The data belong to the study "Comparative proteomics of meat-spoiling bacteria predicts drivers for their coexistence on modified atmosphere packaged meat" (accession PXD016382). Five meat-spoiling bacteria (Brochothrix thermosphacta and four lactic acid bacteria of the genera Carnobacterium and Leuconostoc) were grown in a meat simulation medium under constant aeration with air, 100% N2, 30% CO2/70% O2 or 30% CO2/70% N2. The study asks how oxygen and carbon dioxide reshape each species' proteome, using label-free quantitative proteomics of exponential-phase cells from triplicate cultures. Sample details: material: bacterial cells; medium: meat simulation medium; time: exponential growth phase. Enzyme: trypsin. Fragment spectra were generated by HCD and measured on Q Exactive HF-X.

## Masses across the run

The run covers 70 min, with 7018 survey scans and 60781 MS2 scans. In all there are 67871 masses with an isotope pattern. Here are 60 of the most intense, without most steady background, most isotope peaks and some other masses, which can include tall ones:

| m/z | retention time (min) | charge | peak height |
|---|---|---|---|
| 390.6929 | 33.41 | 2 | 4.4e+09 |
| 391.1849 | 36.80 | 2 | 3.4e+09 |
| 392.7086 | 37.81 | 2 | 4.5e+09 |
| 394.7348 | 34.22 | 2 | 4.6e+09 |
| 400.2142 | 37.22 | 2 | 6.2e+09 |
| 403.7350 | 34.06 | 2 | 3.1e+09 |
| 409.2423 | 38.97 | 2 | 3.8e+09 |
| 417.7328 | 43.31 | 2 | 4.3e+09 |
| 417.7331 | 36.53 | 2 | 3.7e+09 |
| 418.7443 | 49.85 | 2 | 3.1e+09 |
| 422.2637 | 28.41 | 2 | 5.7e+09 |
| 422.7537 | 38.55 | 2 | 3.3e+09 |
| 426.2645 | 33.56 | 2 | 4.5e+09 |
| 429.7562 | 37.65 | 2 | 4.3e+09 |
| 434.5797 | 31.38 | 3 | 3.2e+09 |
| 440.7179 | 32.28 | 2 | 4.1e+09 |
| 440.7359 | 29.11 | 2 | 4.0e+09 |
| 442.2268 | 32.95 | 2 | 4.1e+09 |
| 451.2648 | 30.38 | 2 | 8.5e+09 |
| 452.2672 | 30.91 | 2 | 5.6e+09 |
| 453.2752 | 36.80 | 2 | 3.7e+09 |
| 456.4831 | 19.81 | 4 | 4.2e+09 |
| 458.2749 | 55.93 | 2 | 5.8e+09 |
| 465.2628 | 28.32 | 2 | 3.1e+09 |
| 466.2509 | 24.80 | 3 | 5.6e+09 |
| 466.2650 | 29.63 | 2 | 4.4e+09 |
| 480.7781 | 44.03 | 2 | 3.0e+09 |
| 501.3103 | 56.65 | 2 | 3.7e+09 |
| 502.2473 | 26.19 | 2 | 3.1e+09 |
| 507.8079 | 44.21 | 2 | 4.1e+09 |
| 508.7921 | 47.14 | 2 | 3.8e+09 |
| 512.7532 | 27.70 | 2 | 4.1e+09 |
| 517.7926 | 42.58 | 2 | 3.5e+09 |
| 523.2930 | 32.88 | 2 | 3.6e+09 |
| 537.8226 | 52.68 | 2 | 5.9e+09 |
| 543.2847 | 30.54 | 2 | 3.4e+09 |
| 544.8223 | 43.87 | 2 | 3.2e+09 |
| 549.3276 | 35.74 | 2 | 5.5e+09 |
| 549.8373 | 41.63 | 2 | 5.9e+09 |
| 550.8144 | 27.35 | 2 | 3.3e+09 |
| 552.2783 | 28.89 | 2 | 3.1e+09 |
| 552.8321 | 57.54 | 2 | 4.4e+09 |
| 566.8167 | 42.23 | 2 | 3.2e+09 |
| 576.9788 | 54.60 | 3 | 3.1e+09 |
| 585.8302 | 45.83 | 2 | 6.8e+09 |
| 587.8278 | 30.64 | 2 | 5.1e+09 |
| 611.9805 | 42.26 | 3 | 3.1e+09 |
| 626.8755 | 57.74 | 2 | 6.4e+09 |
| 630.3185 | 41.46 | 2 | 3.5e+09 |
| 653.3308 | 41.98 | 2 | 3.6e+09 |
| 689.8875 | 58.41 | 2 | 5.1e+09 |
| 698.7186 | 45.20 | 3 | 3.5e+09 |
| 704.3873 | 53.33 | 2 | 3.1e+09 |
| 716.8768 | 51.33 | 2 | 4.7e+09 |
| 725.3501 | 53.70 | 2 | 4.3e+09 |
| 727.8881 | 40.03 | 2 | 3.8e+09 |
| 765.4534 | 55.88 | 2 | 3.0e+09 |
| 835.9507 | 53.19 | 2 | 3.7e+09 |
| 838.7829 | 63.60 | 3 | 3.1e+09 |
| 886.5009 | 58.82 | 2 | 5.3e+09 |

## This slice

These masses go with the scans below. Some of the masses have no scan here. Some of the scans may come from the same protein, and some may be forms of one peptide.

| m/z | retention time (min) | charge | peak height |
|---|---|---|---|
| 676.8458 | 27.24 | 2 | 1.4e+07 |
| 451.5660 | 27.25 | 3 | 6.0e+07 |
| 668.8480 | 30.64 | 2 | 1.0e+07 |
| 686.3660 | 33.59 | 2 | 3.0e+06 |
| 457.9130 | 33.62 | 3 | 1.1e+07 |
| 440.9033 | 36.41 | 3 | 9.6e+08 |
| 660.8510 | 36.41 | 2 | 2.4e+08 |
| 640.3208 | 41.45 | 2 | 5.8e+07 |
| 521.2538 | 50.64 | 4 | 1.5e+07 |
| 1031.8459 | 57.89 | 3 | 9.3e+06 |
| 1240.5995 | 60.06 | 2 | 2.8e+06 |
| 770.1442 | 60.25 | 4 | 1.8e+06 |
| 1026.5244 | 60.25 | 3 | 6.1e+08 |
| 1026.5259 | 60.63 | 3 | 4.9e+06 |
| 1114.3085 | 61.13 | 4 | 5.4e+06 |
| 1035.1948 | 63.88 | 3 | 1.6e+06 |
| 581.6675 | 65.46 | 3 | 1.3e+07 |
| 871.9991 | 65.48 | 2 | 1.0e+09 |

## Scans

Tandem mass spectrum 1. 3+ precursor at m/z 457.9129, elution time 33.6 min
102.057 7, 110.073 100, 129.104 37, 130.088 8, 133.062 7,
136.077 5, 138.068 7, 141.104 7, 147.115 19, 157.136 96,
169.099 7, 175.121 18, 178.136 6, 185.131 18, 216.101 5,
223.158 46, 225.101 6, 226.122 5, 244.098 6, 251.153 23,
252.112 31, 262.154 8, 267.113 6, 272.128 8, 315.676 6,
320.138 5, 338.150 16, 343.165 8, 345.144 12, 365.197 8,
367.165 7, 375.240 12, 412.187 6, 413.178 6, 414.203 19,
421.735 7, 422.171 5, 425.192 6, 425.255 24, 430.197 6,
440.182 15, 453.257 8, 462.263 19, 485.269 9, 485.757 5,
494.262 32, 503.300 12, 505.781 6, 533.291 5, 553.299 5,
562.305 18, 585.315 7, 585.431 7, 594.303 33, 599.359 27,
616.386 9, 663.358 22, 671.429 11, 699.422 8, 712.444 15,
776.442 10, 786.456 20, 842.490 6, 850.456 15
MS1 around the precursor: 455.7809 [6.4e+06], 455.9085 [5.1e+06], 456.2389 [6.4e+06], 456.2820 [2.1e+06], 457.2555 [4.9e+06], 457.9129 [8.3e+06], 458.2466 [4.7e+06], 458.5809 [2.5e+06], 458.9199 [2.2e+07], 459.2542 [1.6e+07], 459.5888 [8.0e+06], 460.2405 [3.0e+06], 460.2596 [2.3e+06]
Assignments: 102.057 = imm(E); 110.073 = imm(H); 157.136 = a2; 175.121 = y1; 185.131 = b2; 262.154 = y2; 320.138 = internal AEH-H2O; 338.150 = internal AEH; 375.240 = y3; 462.263 = y8-CH4SO++; 494.262 = y8++; 503.300 = y4; 562.305 = y10-CH4SO++; 594.303 = y10++; 599.359 = y5-NH3; 616.386 = y5; 699.422 = y6-CH4SO; 786.456 = y7-CH4SO; 850.456 = y7
Putative IDs: {"AIAEHSM[+15.9949]IQLSR": "99%"}
Protein: D-2-hydroxyacid dehydrogenase (KII88_01700, A0AB35FX83)

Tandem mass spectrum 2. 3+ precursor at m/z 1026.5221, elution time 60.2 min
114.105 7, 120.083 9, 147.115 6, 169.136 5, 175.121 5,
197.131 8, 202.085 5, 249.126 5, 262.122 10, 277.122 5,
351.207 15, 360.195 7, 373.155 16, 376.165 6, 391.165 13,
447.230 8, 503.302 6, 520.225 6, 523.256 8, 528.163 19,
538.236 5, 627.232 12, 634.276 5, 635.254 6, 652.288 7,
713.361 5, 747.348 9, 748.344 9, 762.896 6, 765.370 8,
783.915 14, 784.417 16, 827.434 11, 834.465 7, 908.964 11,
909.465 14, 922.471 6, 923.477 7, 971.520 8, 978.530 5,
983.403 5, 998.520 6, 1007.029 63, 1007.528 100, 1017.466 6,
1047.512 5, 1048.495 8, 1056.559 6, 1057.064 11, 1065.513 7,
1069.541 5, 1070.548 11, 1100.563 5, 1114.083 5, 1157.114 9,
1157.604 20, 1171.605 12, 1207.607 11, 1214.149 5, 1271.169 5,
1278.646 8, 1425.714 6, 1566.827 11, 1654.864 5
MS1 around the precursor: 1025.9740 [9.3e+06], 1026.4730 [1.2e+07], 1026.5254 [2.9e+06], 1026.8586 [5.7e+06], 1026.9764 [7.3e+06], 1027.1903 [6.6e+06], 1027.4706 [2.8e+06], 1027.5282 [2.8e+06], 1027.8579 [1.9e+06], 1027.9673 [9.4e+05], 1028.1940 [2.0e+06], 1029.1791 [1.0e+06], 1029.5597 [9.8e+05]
Assignments: 120.083 = imm(F); 175.121 = y1; 249.126 = a2; 277.122 = b2; 360.195 = internal PVY; 373.155 = b3-H2O; 376.165 = internal NFN; 391.165 = b3; 447.230 = internal PVYS; 503.302 = y4; 520.225 = b4-H2O; 538.236 = b4; 634.276 = b5-H2O; 635.254 = b5-NH3; 652.288 = b5; 747.348 = b6-H2O; 748.344 = b6-NH3; 765.370 = b6; 783.915 = y14++; 784.417 = y14++ M+1; 827.434 = y15++; 834.465 = y7; 908.964 = y16++; 909.465 = y16++ M+1; 971.520 = y8; 998.520 = y18-NH3++; 1007.029 = y18++; 1007.528 = y18++ M+1; 1047.512 = b9-H2O; 1048.495 = b9-NH3; 1056.559 = y19++; 1057.064 = y19++ M+1; 1065.513 = b9; 1100.563 = y9; 1171.605 = y10; 1566.827 = y14
Putative IDs: {"EFNFNISNVPVYSPNAIAEHSMIQLSR": "99%"}
Protein: D-2-hydroxyacid dehydrogenase (KII88_01700, A0AB35FX83)

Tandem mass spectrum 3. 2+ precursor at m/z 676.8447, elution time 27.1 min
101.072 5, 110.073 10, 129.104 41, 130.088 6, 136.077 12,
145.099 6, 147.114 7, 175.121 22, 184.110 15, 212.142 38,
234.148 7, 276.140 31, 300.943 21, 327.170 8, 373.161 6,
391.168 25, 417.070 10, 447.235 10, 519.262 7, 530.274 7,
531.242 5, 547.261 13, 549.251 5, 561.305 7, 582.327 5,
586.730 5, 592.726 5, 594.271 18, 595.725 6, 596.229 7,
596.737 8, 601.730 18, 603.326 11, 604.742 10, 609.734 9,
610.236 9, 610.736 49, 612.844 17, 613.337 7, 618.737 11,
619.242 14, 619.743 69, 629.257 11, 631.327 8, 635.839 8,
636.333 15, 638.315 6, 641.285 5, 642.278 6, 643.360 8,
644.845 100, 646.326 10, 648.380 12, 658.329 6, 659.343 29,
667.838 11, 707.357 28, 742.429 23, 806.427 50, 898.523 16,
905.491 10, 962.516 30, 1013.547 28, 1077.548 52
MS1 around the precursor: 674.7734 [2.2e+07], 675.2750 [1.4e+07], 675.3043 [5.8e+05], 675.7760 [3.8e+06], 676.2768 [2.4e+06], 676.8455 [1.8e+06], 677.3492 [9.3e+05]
Assignments: 175.121 = y1; 212.142 = b2-CH4SO; 276.140 = b2; 327.170 = b3-CH4SO; 373.161 = b3-H2O; 391.168 = b3; 447.235 = y4; 519.262 = a5; 530.274 = y10-H2O++; 547.261 = b5; 582.327 = b6-CH4SO; 594.271 = y5; 603.326 = y11++; 643.360 = y6-CH4SO; 644.845 = prec-CH4SO++; 646.326 = b6; 667.838 = prec-H2O++; 707.357 = y6; 742.429 = y7-CH4SO; 806.427 = y7; 898.523 = y9-CH4SO; 905.491 = y8; 962.516 = y9; 1013.547 = y10-CH4SO; 1077.548 = y10
Putative IDs: {"M[+15.9949]KDGVVIM[+15.9949]NASR": "99%"}
Protein: D-2-hydroxyacid dehydrogenase (KII88_01700, A0AB35FX83)

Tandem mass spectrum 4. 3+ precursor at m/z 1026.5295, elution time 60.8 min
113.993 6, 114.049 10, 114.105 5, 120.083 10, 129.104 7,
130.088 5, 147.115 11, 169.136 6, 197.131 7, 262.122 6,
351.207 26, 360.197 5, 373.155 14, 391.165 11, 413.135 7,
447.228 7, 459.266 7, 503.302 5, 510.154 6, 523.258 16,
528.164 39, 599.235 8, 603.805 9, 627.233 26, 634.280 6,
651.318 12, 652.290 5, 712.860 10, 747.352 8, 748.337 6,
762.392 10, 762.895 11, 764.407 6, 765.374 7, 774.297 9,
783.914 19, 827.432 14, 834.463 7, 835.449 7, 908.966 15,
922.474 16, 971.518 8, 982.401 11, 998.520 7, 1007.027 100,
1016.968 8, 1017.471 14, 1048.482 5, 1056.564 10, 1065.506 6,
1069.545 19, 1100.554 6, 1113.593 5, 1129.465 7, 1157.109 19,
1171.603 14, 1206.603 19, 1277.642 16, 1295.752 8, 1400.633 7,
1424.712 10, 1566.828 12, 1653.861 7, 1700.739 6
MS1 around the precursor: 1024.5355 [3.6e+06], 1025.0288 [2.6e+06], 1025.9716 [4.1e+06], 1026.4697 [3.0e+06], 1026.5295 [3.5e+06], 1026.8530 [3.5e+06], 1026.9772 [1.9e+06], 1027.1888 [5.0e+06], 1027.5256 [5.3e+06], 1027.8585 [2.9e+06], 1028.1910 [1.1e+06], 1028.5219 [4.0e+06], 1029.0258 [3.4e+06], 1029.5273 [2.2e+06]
Same precursor as scan 2. Recurring here: scan 2's y9, y10, y14, y14++, y15++, y16++, y18++ and y19++.
Assignments: 120.083 = imm(F); 169.136 = internal VP-CO; 197.131 = internal VP; 262.122 = internal FN; 360.197 = internal PVY; 373.155 = b3-H2O; 391.165 = b3; 447.228 = internal PVYS; 459.266 = internal VPVY; 503.302 = y4; 634.280 = b5-H2O; 652.290 = b5; 747.352 = b6-H2O; 748.337 = b6-NH3; 765.374 = b6; 783.914 = y14++; 827.432 = y15++; 834.463 = y7; 908.966 = y16++; 971.518 = y8; 998.520 = y18-NH3++; 1007.027 = y18++; 1048.482 = b9-NH3; 1056.564 = y19++; 1065.506 = b9; 1100.554 = y9; 1113.593 = y20++; 1157.109 = y21++; 1171.603 = y10; 1424.712 = b12; 1566.828 = y14; 1653.861 = y15
Putative IDs: {"EFNFNISNVPVYSPNAIAEHSMIQLSR": "90%"}
Protein: D-2-hydroxyacid dehydrogenase (KII88_01700, A0AB35FX83)

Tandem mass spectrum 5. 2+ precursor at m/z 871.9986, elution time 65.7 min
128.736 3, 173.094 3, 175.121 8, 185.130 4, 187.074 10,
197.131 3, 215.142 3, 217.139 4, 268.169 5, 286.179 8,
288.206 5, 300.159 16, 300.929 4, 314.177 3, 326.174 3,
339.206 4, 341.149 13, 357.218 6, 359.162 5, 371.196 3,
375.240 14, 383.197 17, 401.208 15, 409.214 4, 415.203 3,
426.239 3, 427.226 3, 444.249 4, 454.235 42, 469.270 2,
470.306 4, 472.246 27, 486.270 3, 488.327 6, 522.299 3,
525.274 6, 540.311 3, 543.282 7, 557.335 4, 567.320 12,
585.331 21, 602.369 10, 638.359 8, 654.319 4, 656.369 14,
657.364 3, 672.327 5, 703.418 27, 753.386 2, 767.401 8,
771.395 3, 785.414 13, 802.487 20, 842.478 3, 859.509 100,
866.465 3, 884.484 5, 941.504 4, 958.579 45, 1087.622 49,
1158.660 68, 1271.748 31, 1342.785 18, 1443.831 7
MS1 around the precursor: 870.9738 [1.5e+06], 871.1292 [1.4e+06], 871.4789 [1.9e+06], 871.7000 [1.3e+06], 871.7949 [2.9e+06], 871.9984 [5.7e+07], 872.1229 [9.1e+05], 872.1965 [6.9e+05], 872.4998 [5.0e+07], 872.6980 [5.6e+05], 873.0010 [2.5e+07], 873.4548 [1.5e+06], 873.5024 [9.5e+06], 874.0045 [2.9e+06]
Assignments: 173.094 = internal TA; 175.121 = y1; 185.130 = internal AL; 187.074 = b2; 197.131 = internal LT-H2O; 215.142 = internal LT; 268.169 = internal ALT-H2O; 286.179 = internal ALT; 288.206 = y2; 300.159 = b3; 314.177 = internal LAE; 357.218 = internal ALTA; 375.240 = y3; 383.197 = b4-H2O; 401.208 = b4; 444.249 = a5; 454.235 = b5-H2O; 472.246 = b5; 488.327 = y4; 557.335 = a6; 567.320 = b6-H2O; 585.331 = b6; 602.369 = y5; 638.359 = b7-H2O; 656.369 = b7; 703.418 = y6; 767.401 = b8-H2O; 785.414 = b8; 802.487 = y7; 842.478 = y8-NH3; 859.509 = y8; 866.465 = b9-H2O; 884.484 = b9; 941.504 = b10; 958.579 = y9; 1087.622 = y10; 1158.660 = y11; 1271.748 = y12; 1342.785 = y13; 1443.831 = y14
Putative IDs: {"DALTALAEVGVTNLSLR": "99%"}
Protein: D-2-hydroxyacid dehydrogenase (KII88_01700, A0AB35FX83)

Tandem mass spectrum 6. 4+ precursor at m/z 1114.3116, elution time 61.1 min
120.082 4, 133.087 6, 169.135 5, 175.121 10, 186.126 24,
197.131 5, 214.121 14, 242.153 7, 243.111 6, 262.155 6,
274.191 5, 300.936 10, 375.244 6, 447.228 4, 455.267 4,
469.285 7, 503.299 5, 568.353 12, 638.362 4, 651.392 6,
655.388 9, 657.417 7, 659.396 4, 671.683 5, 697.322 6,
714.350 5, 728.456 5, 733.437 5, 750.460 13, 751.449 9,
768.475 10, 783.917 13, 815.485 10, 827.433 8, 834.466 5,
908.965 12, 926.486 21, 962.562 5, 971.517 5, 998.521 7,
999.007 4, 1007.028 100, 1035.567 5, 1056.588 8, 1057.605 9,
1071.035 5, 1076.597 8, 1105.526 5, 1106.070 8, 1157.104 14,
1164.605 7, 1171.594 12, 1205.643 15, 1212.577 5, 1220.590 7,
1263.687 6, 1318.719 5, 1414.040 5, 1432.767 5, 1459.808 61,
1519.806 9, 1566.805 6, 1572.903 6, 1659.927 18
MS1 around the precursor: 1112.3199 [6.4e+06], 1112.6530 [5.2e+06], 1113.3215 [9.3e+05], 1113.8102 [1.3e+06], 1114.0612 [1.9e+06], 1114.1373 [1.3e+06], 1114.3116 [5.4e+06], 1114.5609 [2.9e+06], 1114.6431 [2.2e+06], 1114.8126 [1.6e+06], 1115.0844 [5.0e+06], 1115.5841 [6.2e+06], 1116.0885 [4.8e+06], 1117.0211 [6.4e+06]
Assignments: 120.082 = imm(F); 169.135 = internal VP-CO; 175.121 = y1; 186.126 = a2; 197.131 = internal VP; 214.121 = b2; 242.153 = internal IQ; 262.155 = y2; 375.244 = y3; 447.228 = internal PVYS; 503.299 = y4; 671.683 = y18+++; 697.322 = b7-NH3; 714.350 = b7; 783.917 = y14++; 827.433 = y15++; 834.466 = y7; 908.965 = y16++; 971.517 = y8; 998.521 = y18-NH3++; 1007.028 = y18++; 1105.526 = b20-NH3++; 1157.104 = y21++; 1171.594 = y10; 1220.590 = b22++
Putative IDs: {"NVGTDNIDFEAAKEFNFNISNVPVYSPNAIAEHSMIQLSR at M+2": "85%"}
Protein: D-2-hydroxyacid dehydrogenase (KII88_01700, A0AB35FX83)

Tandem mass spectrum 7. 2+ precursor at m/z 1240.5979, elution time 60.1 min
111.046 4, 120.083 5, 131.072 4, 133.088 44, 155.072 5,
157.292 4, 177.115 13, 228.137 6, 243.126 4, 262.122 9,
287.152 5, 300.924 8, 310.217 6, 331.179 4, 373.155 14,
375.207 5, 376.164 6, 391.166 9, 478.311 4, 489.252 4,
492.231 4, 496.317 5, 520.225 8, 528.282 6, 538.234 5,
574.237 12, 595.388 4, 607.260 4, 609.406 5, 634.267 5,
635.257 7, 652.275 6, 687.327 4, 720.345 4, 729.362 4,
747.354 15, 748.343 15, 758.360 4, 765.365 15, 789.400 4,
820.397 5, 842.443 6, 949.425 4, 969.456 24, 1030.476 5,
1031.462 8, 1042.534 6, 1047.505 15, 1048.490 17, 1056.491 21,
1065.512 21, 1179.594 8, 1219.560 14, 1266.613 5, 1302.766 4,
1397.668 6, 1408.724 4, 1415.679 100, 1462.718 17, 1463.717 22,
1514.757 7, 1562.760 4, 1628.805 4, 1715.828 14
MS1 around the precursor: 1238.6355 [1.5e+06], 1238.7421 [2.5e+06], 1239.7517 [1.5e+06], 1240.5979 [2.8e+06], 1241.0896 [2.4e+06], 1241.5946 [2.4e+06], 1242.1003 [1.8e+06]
Against scan 2, this peptide measures about 597.36 Da lighter. Recurring here: that scan's b3, b4, b5, b6 and b9. Shifted by that mass: that scan's y10 to 574.237 (y5 here), y14 to 969.456 (y9 here).
Assignments: 120.083 = imm(F); 228.137 = internal NI; 262.122 = internal FN; 373.155 = b3-H2O; 375.207 = internal FNI; 376.164 = internal NFN; 391.166 = b3; 489.252 = internal NFNI; 520.225 = b4-H2O; 538.234 = b4; 574.237 = y5; 634.267 = b5-H2O; 635.257 = b5-NH3; 652.275 = b5; 687.327 = y6; 747.354 = b6-H2O; 748.343 = b6-NH3; 758.360 = y7; 765.365 = b6; 949.425 = b8-NH3; 969.456 = y9; 1047.505 = b9-H2O; 1048.490 = b9-NH3; 1056.491 = y10; 1065.512 = b9; 1219.560 = y11; 1397.668 = y13-H2O; 1415.679 = y13; 1514.757 = y14; 1628.805 = y15; 1715.828 = y16
Putative IDs: {"EFNFNISNVPVYSPNAIAEHSM": "99%"}
Protein: D-2-hydroxyacid dehydrogenase (KII88_01700, A0AB35FX83)

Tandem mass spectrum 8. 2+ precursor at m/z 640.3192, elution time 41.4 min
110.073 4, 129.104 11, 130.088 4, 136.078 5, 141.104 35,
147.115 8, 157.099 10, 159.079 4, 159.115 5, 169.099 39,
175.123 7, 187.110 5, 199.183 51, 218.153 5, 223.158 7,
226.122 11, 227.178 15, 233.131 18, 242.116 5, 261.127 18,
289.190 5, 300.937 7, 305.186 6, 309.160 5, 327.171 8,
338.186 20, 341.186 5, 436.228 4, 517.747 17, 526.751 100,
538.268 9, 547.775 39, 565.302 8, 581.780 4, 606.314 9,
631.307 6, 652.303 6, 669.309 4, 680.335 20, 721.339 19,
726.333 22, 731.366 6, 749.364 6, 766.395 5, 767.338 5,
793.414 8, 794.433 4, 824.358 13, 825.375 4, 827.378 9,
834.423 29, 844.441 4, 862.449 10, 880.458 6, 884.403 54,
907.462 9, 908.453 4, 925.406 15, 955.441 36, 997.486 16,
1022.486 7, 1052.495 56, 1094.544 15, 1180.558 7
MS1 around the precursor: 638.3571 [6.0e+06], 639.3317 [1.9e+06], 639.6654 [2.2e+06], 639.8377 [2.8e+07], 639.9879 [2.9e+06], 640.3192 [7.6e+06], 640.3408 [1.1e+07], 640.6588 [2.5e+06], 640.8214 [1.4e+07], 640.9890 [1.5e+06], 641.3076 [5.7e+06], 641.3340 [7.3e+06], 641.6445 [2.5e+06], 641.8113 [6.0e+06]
Assignments: 129.104 = a2; 130.088 = y1-NH3; 147.115 = y1; 157.099 = b2; 218.153 = y2; 289.190 = y3; 565.302 = y5; 581.780 = y11-H2O++; 631.307 = prec-H2O++; 680.335 = y6; 793.414 = y7; 907.462 = y8; 1022.486 = y9; 1180.558 = y11
Putative IDs: {"VGTDNIDFEAAK": "90%"}
Protein: D-2-hydroxyacid dehydrogenase (KII88_01700, A0AB35FX83)

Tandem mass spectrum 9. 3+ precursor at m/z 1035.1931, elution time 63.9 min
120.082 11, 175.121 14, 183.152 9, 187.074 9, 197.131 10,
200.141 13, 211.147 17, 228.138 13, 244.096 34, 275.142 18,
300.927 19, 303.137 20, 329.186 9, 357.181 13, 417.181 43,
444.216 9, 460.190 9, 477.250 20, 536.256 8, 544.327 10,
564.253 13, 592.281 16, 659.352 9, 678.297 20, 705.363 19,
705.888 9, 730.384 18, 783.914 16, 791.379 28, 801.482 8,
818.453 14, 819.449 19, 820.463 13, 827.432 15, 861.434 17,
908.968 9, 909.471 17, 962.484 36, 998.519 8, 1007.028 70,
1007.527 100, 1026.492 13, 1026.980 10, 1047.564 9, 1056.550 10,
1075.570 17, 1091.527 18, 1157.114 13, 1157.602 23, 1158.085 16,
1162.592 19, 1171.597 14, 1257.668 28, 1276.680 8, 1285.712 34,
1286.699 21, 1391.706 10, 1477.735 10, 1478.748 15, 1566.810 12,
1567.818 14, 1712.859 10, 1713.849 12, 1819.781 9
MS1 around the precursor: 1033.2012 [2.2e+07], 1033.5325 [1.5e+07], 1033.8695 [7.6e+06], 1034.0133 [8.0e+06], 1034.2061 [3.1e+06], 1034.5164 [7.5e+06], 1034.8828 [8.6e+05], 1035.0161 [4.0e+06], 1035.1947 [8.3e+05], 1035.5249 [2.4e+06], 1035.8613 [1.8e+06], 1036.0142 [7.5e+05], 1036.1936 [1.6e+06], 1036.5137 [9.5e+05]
Assignments: 120.082 = imm(F); 175.121 = y1; 275.142 = a2; 303.137 = b2; 329.186 = internal QLS; 417.181 = b3; 536.256 = a4; 564.253 = b4; 678.297 = b5; 783.914 = y14++; 791.379 = b6; 827.432 = y15++; 908.968 = y16++; 909.471 = y16++ M+1; 998.519 = y18-NH3++; 1007.028 = y18++; 1007.527 = y18++ M+1; 1047.564 = y19-H2O++; 1056.550 = y19++; 1091.527 = b9; 1157.114 = y21++; 1171.597 = y10; 1566.810 = y14; 1567.818 = y14 M+1
Putative IDs: {"[+26.0157]-EFNFNISNVPVYSPNAIAEHSMIQLSR": "40%"}
Protein: D-2-hydroxyacid dehydrogenase (KII88_01700, A0AB35FX83), if the peptide is right

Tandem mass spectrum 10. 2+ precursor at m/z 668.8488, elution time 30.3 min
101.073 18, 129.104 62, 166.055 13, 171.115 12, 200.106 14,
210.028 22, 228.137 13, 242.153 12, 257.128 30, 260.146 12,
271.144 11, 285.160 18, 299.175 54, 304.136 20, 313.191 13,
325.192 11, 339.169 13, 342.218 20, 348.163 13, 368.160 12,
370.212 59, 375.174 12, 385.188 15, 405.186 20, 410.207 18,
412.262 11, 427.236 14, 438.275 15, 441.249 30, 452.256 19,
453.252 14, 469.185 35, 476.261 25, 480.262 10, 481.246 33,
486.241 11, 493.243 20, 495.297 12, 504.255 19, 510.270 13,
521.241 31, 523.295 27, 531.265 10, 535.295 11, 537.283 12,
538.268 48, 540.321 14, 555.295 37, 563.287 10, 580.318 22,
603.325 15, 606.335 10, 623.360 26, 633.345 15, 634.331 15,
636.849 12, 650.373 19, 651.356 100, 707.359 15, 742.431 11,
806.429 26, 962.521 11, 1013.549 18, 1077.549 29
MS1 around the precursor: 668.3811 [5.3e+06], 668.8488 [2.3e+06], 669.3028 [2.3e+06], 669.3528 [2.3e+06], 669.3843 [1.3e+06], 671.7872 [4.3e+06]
Against scan 3, the neutral mass is about 15.99 Da lighter. Recurring here: scan 3's y6, y7, y9, y10 and y11++. Moved by the same mass: that scan's b2 to 260.146, b3 to 375.174, b5 to 531.265.
Assignments: 260.146 = b2; 375.174 = b3; 453.252 = y8++; 531.265 = b5; 538.268 = b10++; 603.325 = y11++; 636.849 = prec-CH4SO++; 707.359 = y6; 742.431 = y7-CH4SO; 806.429 = y7; 962.521 = y9; 1013.549 = y10-CH4SO; 1077.549 = y10
Putative IDs: {"MKDGVVIM[+15.9949]NASR": "90%"}
Protein: D-2-hydroxyacid dehydrogenase (KII88_01700, A0AB35FX83)

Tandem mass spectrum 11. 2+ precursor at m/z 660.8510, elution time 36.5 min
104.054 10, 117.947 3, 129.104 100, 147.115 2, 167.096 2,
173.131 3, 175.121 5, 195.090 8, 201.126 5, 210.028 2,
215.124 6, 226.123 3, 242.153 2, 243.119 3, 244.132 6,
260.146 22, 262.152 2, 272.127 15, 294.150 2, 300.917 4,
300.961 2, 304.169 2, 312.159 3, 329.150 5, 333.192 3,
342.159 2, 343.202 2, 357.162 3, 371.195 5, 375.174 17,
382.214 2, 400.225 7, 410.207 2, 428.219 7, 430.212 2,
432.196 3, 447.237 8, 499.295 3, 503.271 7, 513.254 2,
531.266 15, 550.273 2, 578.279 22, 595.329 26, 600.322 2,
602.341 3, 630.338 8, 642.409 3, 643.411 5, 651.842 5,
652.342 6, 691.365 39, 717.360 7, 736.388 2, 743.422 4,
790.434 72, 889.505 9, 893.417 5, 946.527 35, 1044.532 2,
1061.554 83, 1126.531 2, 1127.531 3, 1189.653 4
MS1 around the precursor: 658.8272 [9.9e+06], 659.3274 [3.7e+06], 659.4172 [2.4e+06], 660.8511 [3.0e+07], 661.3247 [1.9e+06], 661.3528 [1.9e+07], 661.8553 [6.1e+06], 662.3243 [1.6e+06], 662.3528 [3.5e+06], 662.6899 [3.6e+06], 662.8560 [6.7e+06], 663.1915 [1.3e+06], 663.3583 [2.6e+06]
Against scan 10, this peptide measures about 16.00 Da lighter. Shared peaks include scan 10's b2, b3 and b5. Moved by the same mass, divided by the ion's charge: that scan's y6 to 691.365, y7 to 790.434, y9 to 946.527, y10 to 1061.554, y11++ to 595.329.
Assignments: 104.054 = imm(M); 175.121 = y1; 243.119 = b2-NH3; 244.132 = internal KD; 260.146 = b2; 262.152 = y2; 272.127 = internal DGV; 333.192 = y3; 357.162 = b3-H2O; 371.195 = internal DGVV; 375.174 = b3; 400.225 = internal KDGV; 430.212 = y4-NH3; 432.196 = b4; 447.237 = y4; 503.271 = a5; 513.254 = b5-H2O; 531.266 = b5; 578.279 = y5; 595.329 = y11++; 602.341 = a6; 630.338 = b6; 651.842 = prec-H2O++; 652.342 = prec-NH3++; 691.365 = y6; 743.422 = b7; 790.434 = y7; 889.505 = y8; 946.527 = y9; 1044.532 = y10-NH3; 1061.554 = y10; 1189.653 = y11
Putative IDs: {"MKDGVVIMNASR": "99%"}
Protein: D-2-hydroxyacid dehydrogenase (KII88_01700, A0AB35FX83)

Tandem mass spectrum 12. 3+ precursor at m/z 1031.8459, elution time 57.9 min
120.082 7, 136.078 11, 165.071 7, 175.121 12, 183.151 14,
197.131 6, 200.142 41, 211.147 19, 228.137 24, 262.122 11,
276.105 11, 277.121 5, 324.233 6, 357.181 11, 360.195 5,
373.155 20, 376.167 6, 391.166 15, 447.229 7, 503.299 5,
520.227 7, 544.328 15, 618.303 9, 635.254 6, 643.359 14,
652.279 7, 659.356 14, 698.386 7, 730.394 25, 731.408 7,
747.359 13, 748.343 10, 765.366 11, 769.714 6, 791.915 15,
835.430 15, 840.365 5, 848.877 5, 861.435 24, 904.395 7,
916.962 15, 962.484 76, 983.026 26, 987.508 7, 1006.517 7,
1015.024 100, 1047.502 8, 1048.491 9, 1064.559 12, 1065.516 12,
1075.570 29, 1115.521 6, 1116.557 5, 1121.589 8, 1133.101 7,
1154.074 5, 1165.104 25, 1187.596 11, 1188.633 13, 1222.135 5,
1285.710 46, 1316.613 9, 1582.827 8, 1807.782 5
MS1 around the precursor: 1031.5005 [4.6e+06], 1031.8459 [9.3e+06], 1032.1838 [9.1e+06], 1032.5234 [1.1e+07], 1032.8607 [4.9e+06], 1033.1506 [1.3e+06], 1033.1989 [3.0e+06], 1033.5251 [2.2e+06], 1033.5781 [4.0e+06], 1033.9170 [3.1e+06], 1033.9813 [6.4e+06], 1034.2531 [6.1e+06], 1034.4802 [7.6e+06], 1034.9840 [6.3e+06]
Against scan 4, the neutral mass is about 15.95 Da heavier. Recurring here: that scan's b3, b5, b6, b9 and y4. Moved by the same mass, divided by the ion's charge: that scan's y18++ to 1015.024, y19++ to 1064.559, y20++ to 1121.589, y21++ to 1165.104.
Assignments: 120.082 = imm(F); 136.078 = imm(Y); 175.121 = y1; 197.131 = internal VP; 262.122 = internal FN; 277.121 = b2; 360.195 = internal PVY; 373.155 = b3-H2O; 376.167 = internal NFN; 391.166 = b3; 447.229 = internal PVYS; 503.299 = y4; 520.227 = b4-H2O; 635.254 = b5-NH3; 652.279 = b5; 747.359 = b6-H2O; 748.343 = b6-NH3; 765.366 = b6; 791.915 = y14++; 835.430 = y15++; 916.962 = y16++; 983.026 = y18-CH4SO++; 987.508 = y8; 1006.517 = y18-NH3++; 1015.024 = y18++; 1047.502 = b9-H2O; 1048.491 = b9-NH3; 1064.559 = y19++; 1065.516 = b9; 1116.557 = y9; 1121.589 = y20++; 1133.101 = y21-CH4SO++; 1165.104 = y21++; 1187.596 = y10; 1582.827 = y14
Putative IDs: {"EFNFNISNVPVYSPNAIAEHSM[+15.9949]IQLSR": "90%"}
Protein: D-2-hydroxyacid dehydrogenase (KII88_01700, A0AB35FX83)
Looks chimeric with: NIENFVADHEFSEM[+15.9949]QPLITMADQQLR/3 at m/z 1031.51, with 228.137 = b2; 357.181 = b3; 544.328 = y4; 659.356 = y5; 730.394 = y6; 861.435 = y7; 962.484 = y8; 1075.570 = y9; 1285.710 = y11; 1316.613 = b11; 1807.782 = b15

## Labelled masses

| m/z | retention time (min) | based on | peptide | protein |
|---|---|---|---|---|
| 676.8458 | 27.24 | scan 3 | M[+15.9949]KDGVVIM[+15.9949]NASR | D-2-hydroxyacid dehydrogenase (A0AB35FX83) |
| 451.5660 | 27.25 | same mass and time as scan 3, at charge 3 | M[+15.9949]KDGVVIM[+15.9949]NASR | D-2-hydroxyacid dehydrogenase (A0AB35FX83) |
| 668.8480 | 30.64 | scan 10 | MKDGVVIM[+15.9949]NASR | D-2-hydroxyacid dehydrogenase (A0AB35FX83) |
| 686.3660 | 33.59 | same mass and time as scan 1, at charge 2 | AIAEHSM[+15.9949]IQLSR | D-2-hydroxyacid dehydrogenase (A0AB35FX83) |
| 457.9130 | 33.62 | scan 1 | AIAEHSM[+15.9949]IQLSR | D-2-hydroxyacid dehydrogenase (A0AB35FX83) |
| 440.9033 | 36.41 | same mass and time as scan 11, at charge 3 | MKDGVVIMNASR | D-2-hydroxyacid dehydrogenase (A0AB35FX83) |
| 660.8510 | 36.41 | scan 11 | MKDGVVIMNASR | D-2-hydroxyacid dehydrogenase (A0AB35FX83) |
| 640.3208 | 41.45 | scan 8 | VGTDNIDFEAAK | D-2-hydroxyacid dehydrogenase (A0AB35FX83) |
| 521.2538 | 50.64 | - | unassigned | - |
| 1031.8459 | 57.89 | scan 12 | EFNFNISNVPVYSPNAIAEHSM[+15.9949]IQLSR | D-2-hydroxyacid dehydrogenase (A0AB35FX83) |
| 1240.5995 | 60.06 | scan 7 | EFNFNISNVPVYSPNAIAEHSM | D-2-hydroxyacid dehydrogenase (A0AB35FX83) |
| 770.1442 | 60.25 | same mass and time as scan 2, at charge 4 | EFNFNISNVPVYSPNAIAEHSMIQLSR | D-2-hydroxyacid dehydrogenase (A0AB35FX83) |
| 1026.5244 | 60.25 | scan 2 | EFNFNISNVPVYSPNAIAEHSMIQLSR | D-2-hydroxyacid dehydrogenase (A0AB35FX83) |
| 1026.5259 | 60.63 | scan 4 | EFNFNISNVPVYSPNAIAEHSMIQLSR | D-2-hydroxyacid dehydrogenase (A0AB35FX83) |
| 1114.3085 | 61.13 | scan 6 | NVGTDNIDFEAAKEFNFNISNVPVYSPNAIAEHSMIQLSR at M+2 | D-2-hydroxyacid dehydrogenase (A0AB35FX83) |
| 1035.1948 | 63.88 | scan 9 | [+26.0157]-EFNFNISNVPVYSPNAIAEHSMIQLSR (only a guess) | D-2-hydroxyacid dehydrogenase (A0AB35FX83), if the peptide is right |
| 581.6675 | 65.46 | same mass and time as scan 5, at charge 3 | DALTALAEVGVTNLSLR | D-2-hydroxyacid dehydrogenase (A0AB35FX83) |
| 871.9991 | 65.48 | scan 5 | DALTALAEVGVTNLSLR | D-2-hydroxyacid dehydrogenase (A0AB35FX83) |

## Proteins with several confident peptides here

- Scans 1, 2, 3, 4, 5, 6, 7, 8, 10, 11 and 12: 7 peptides of D-2-hydroxyacid dehydrogenase (KII88_01700, A0AB35FX83). These scans cover residues 60-116 and 224-235 of its 331 residues. Scan 9 may belong here too.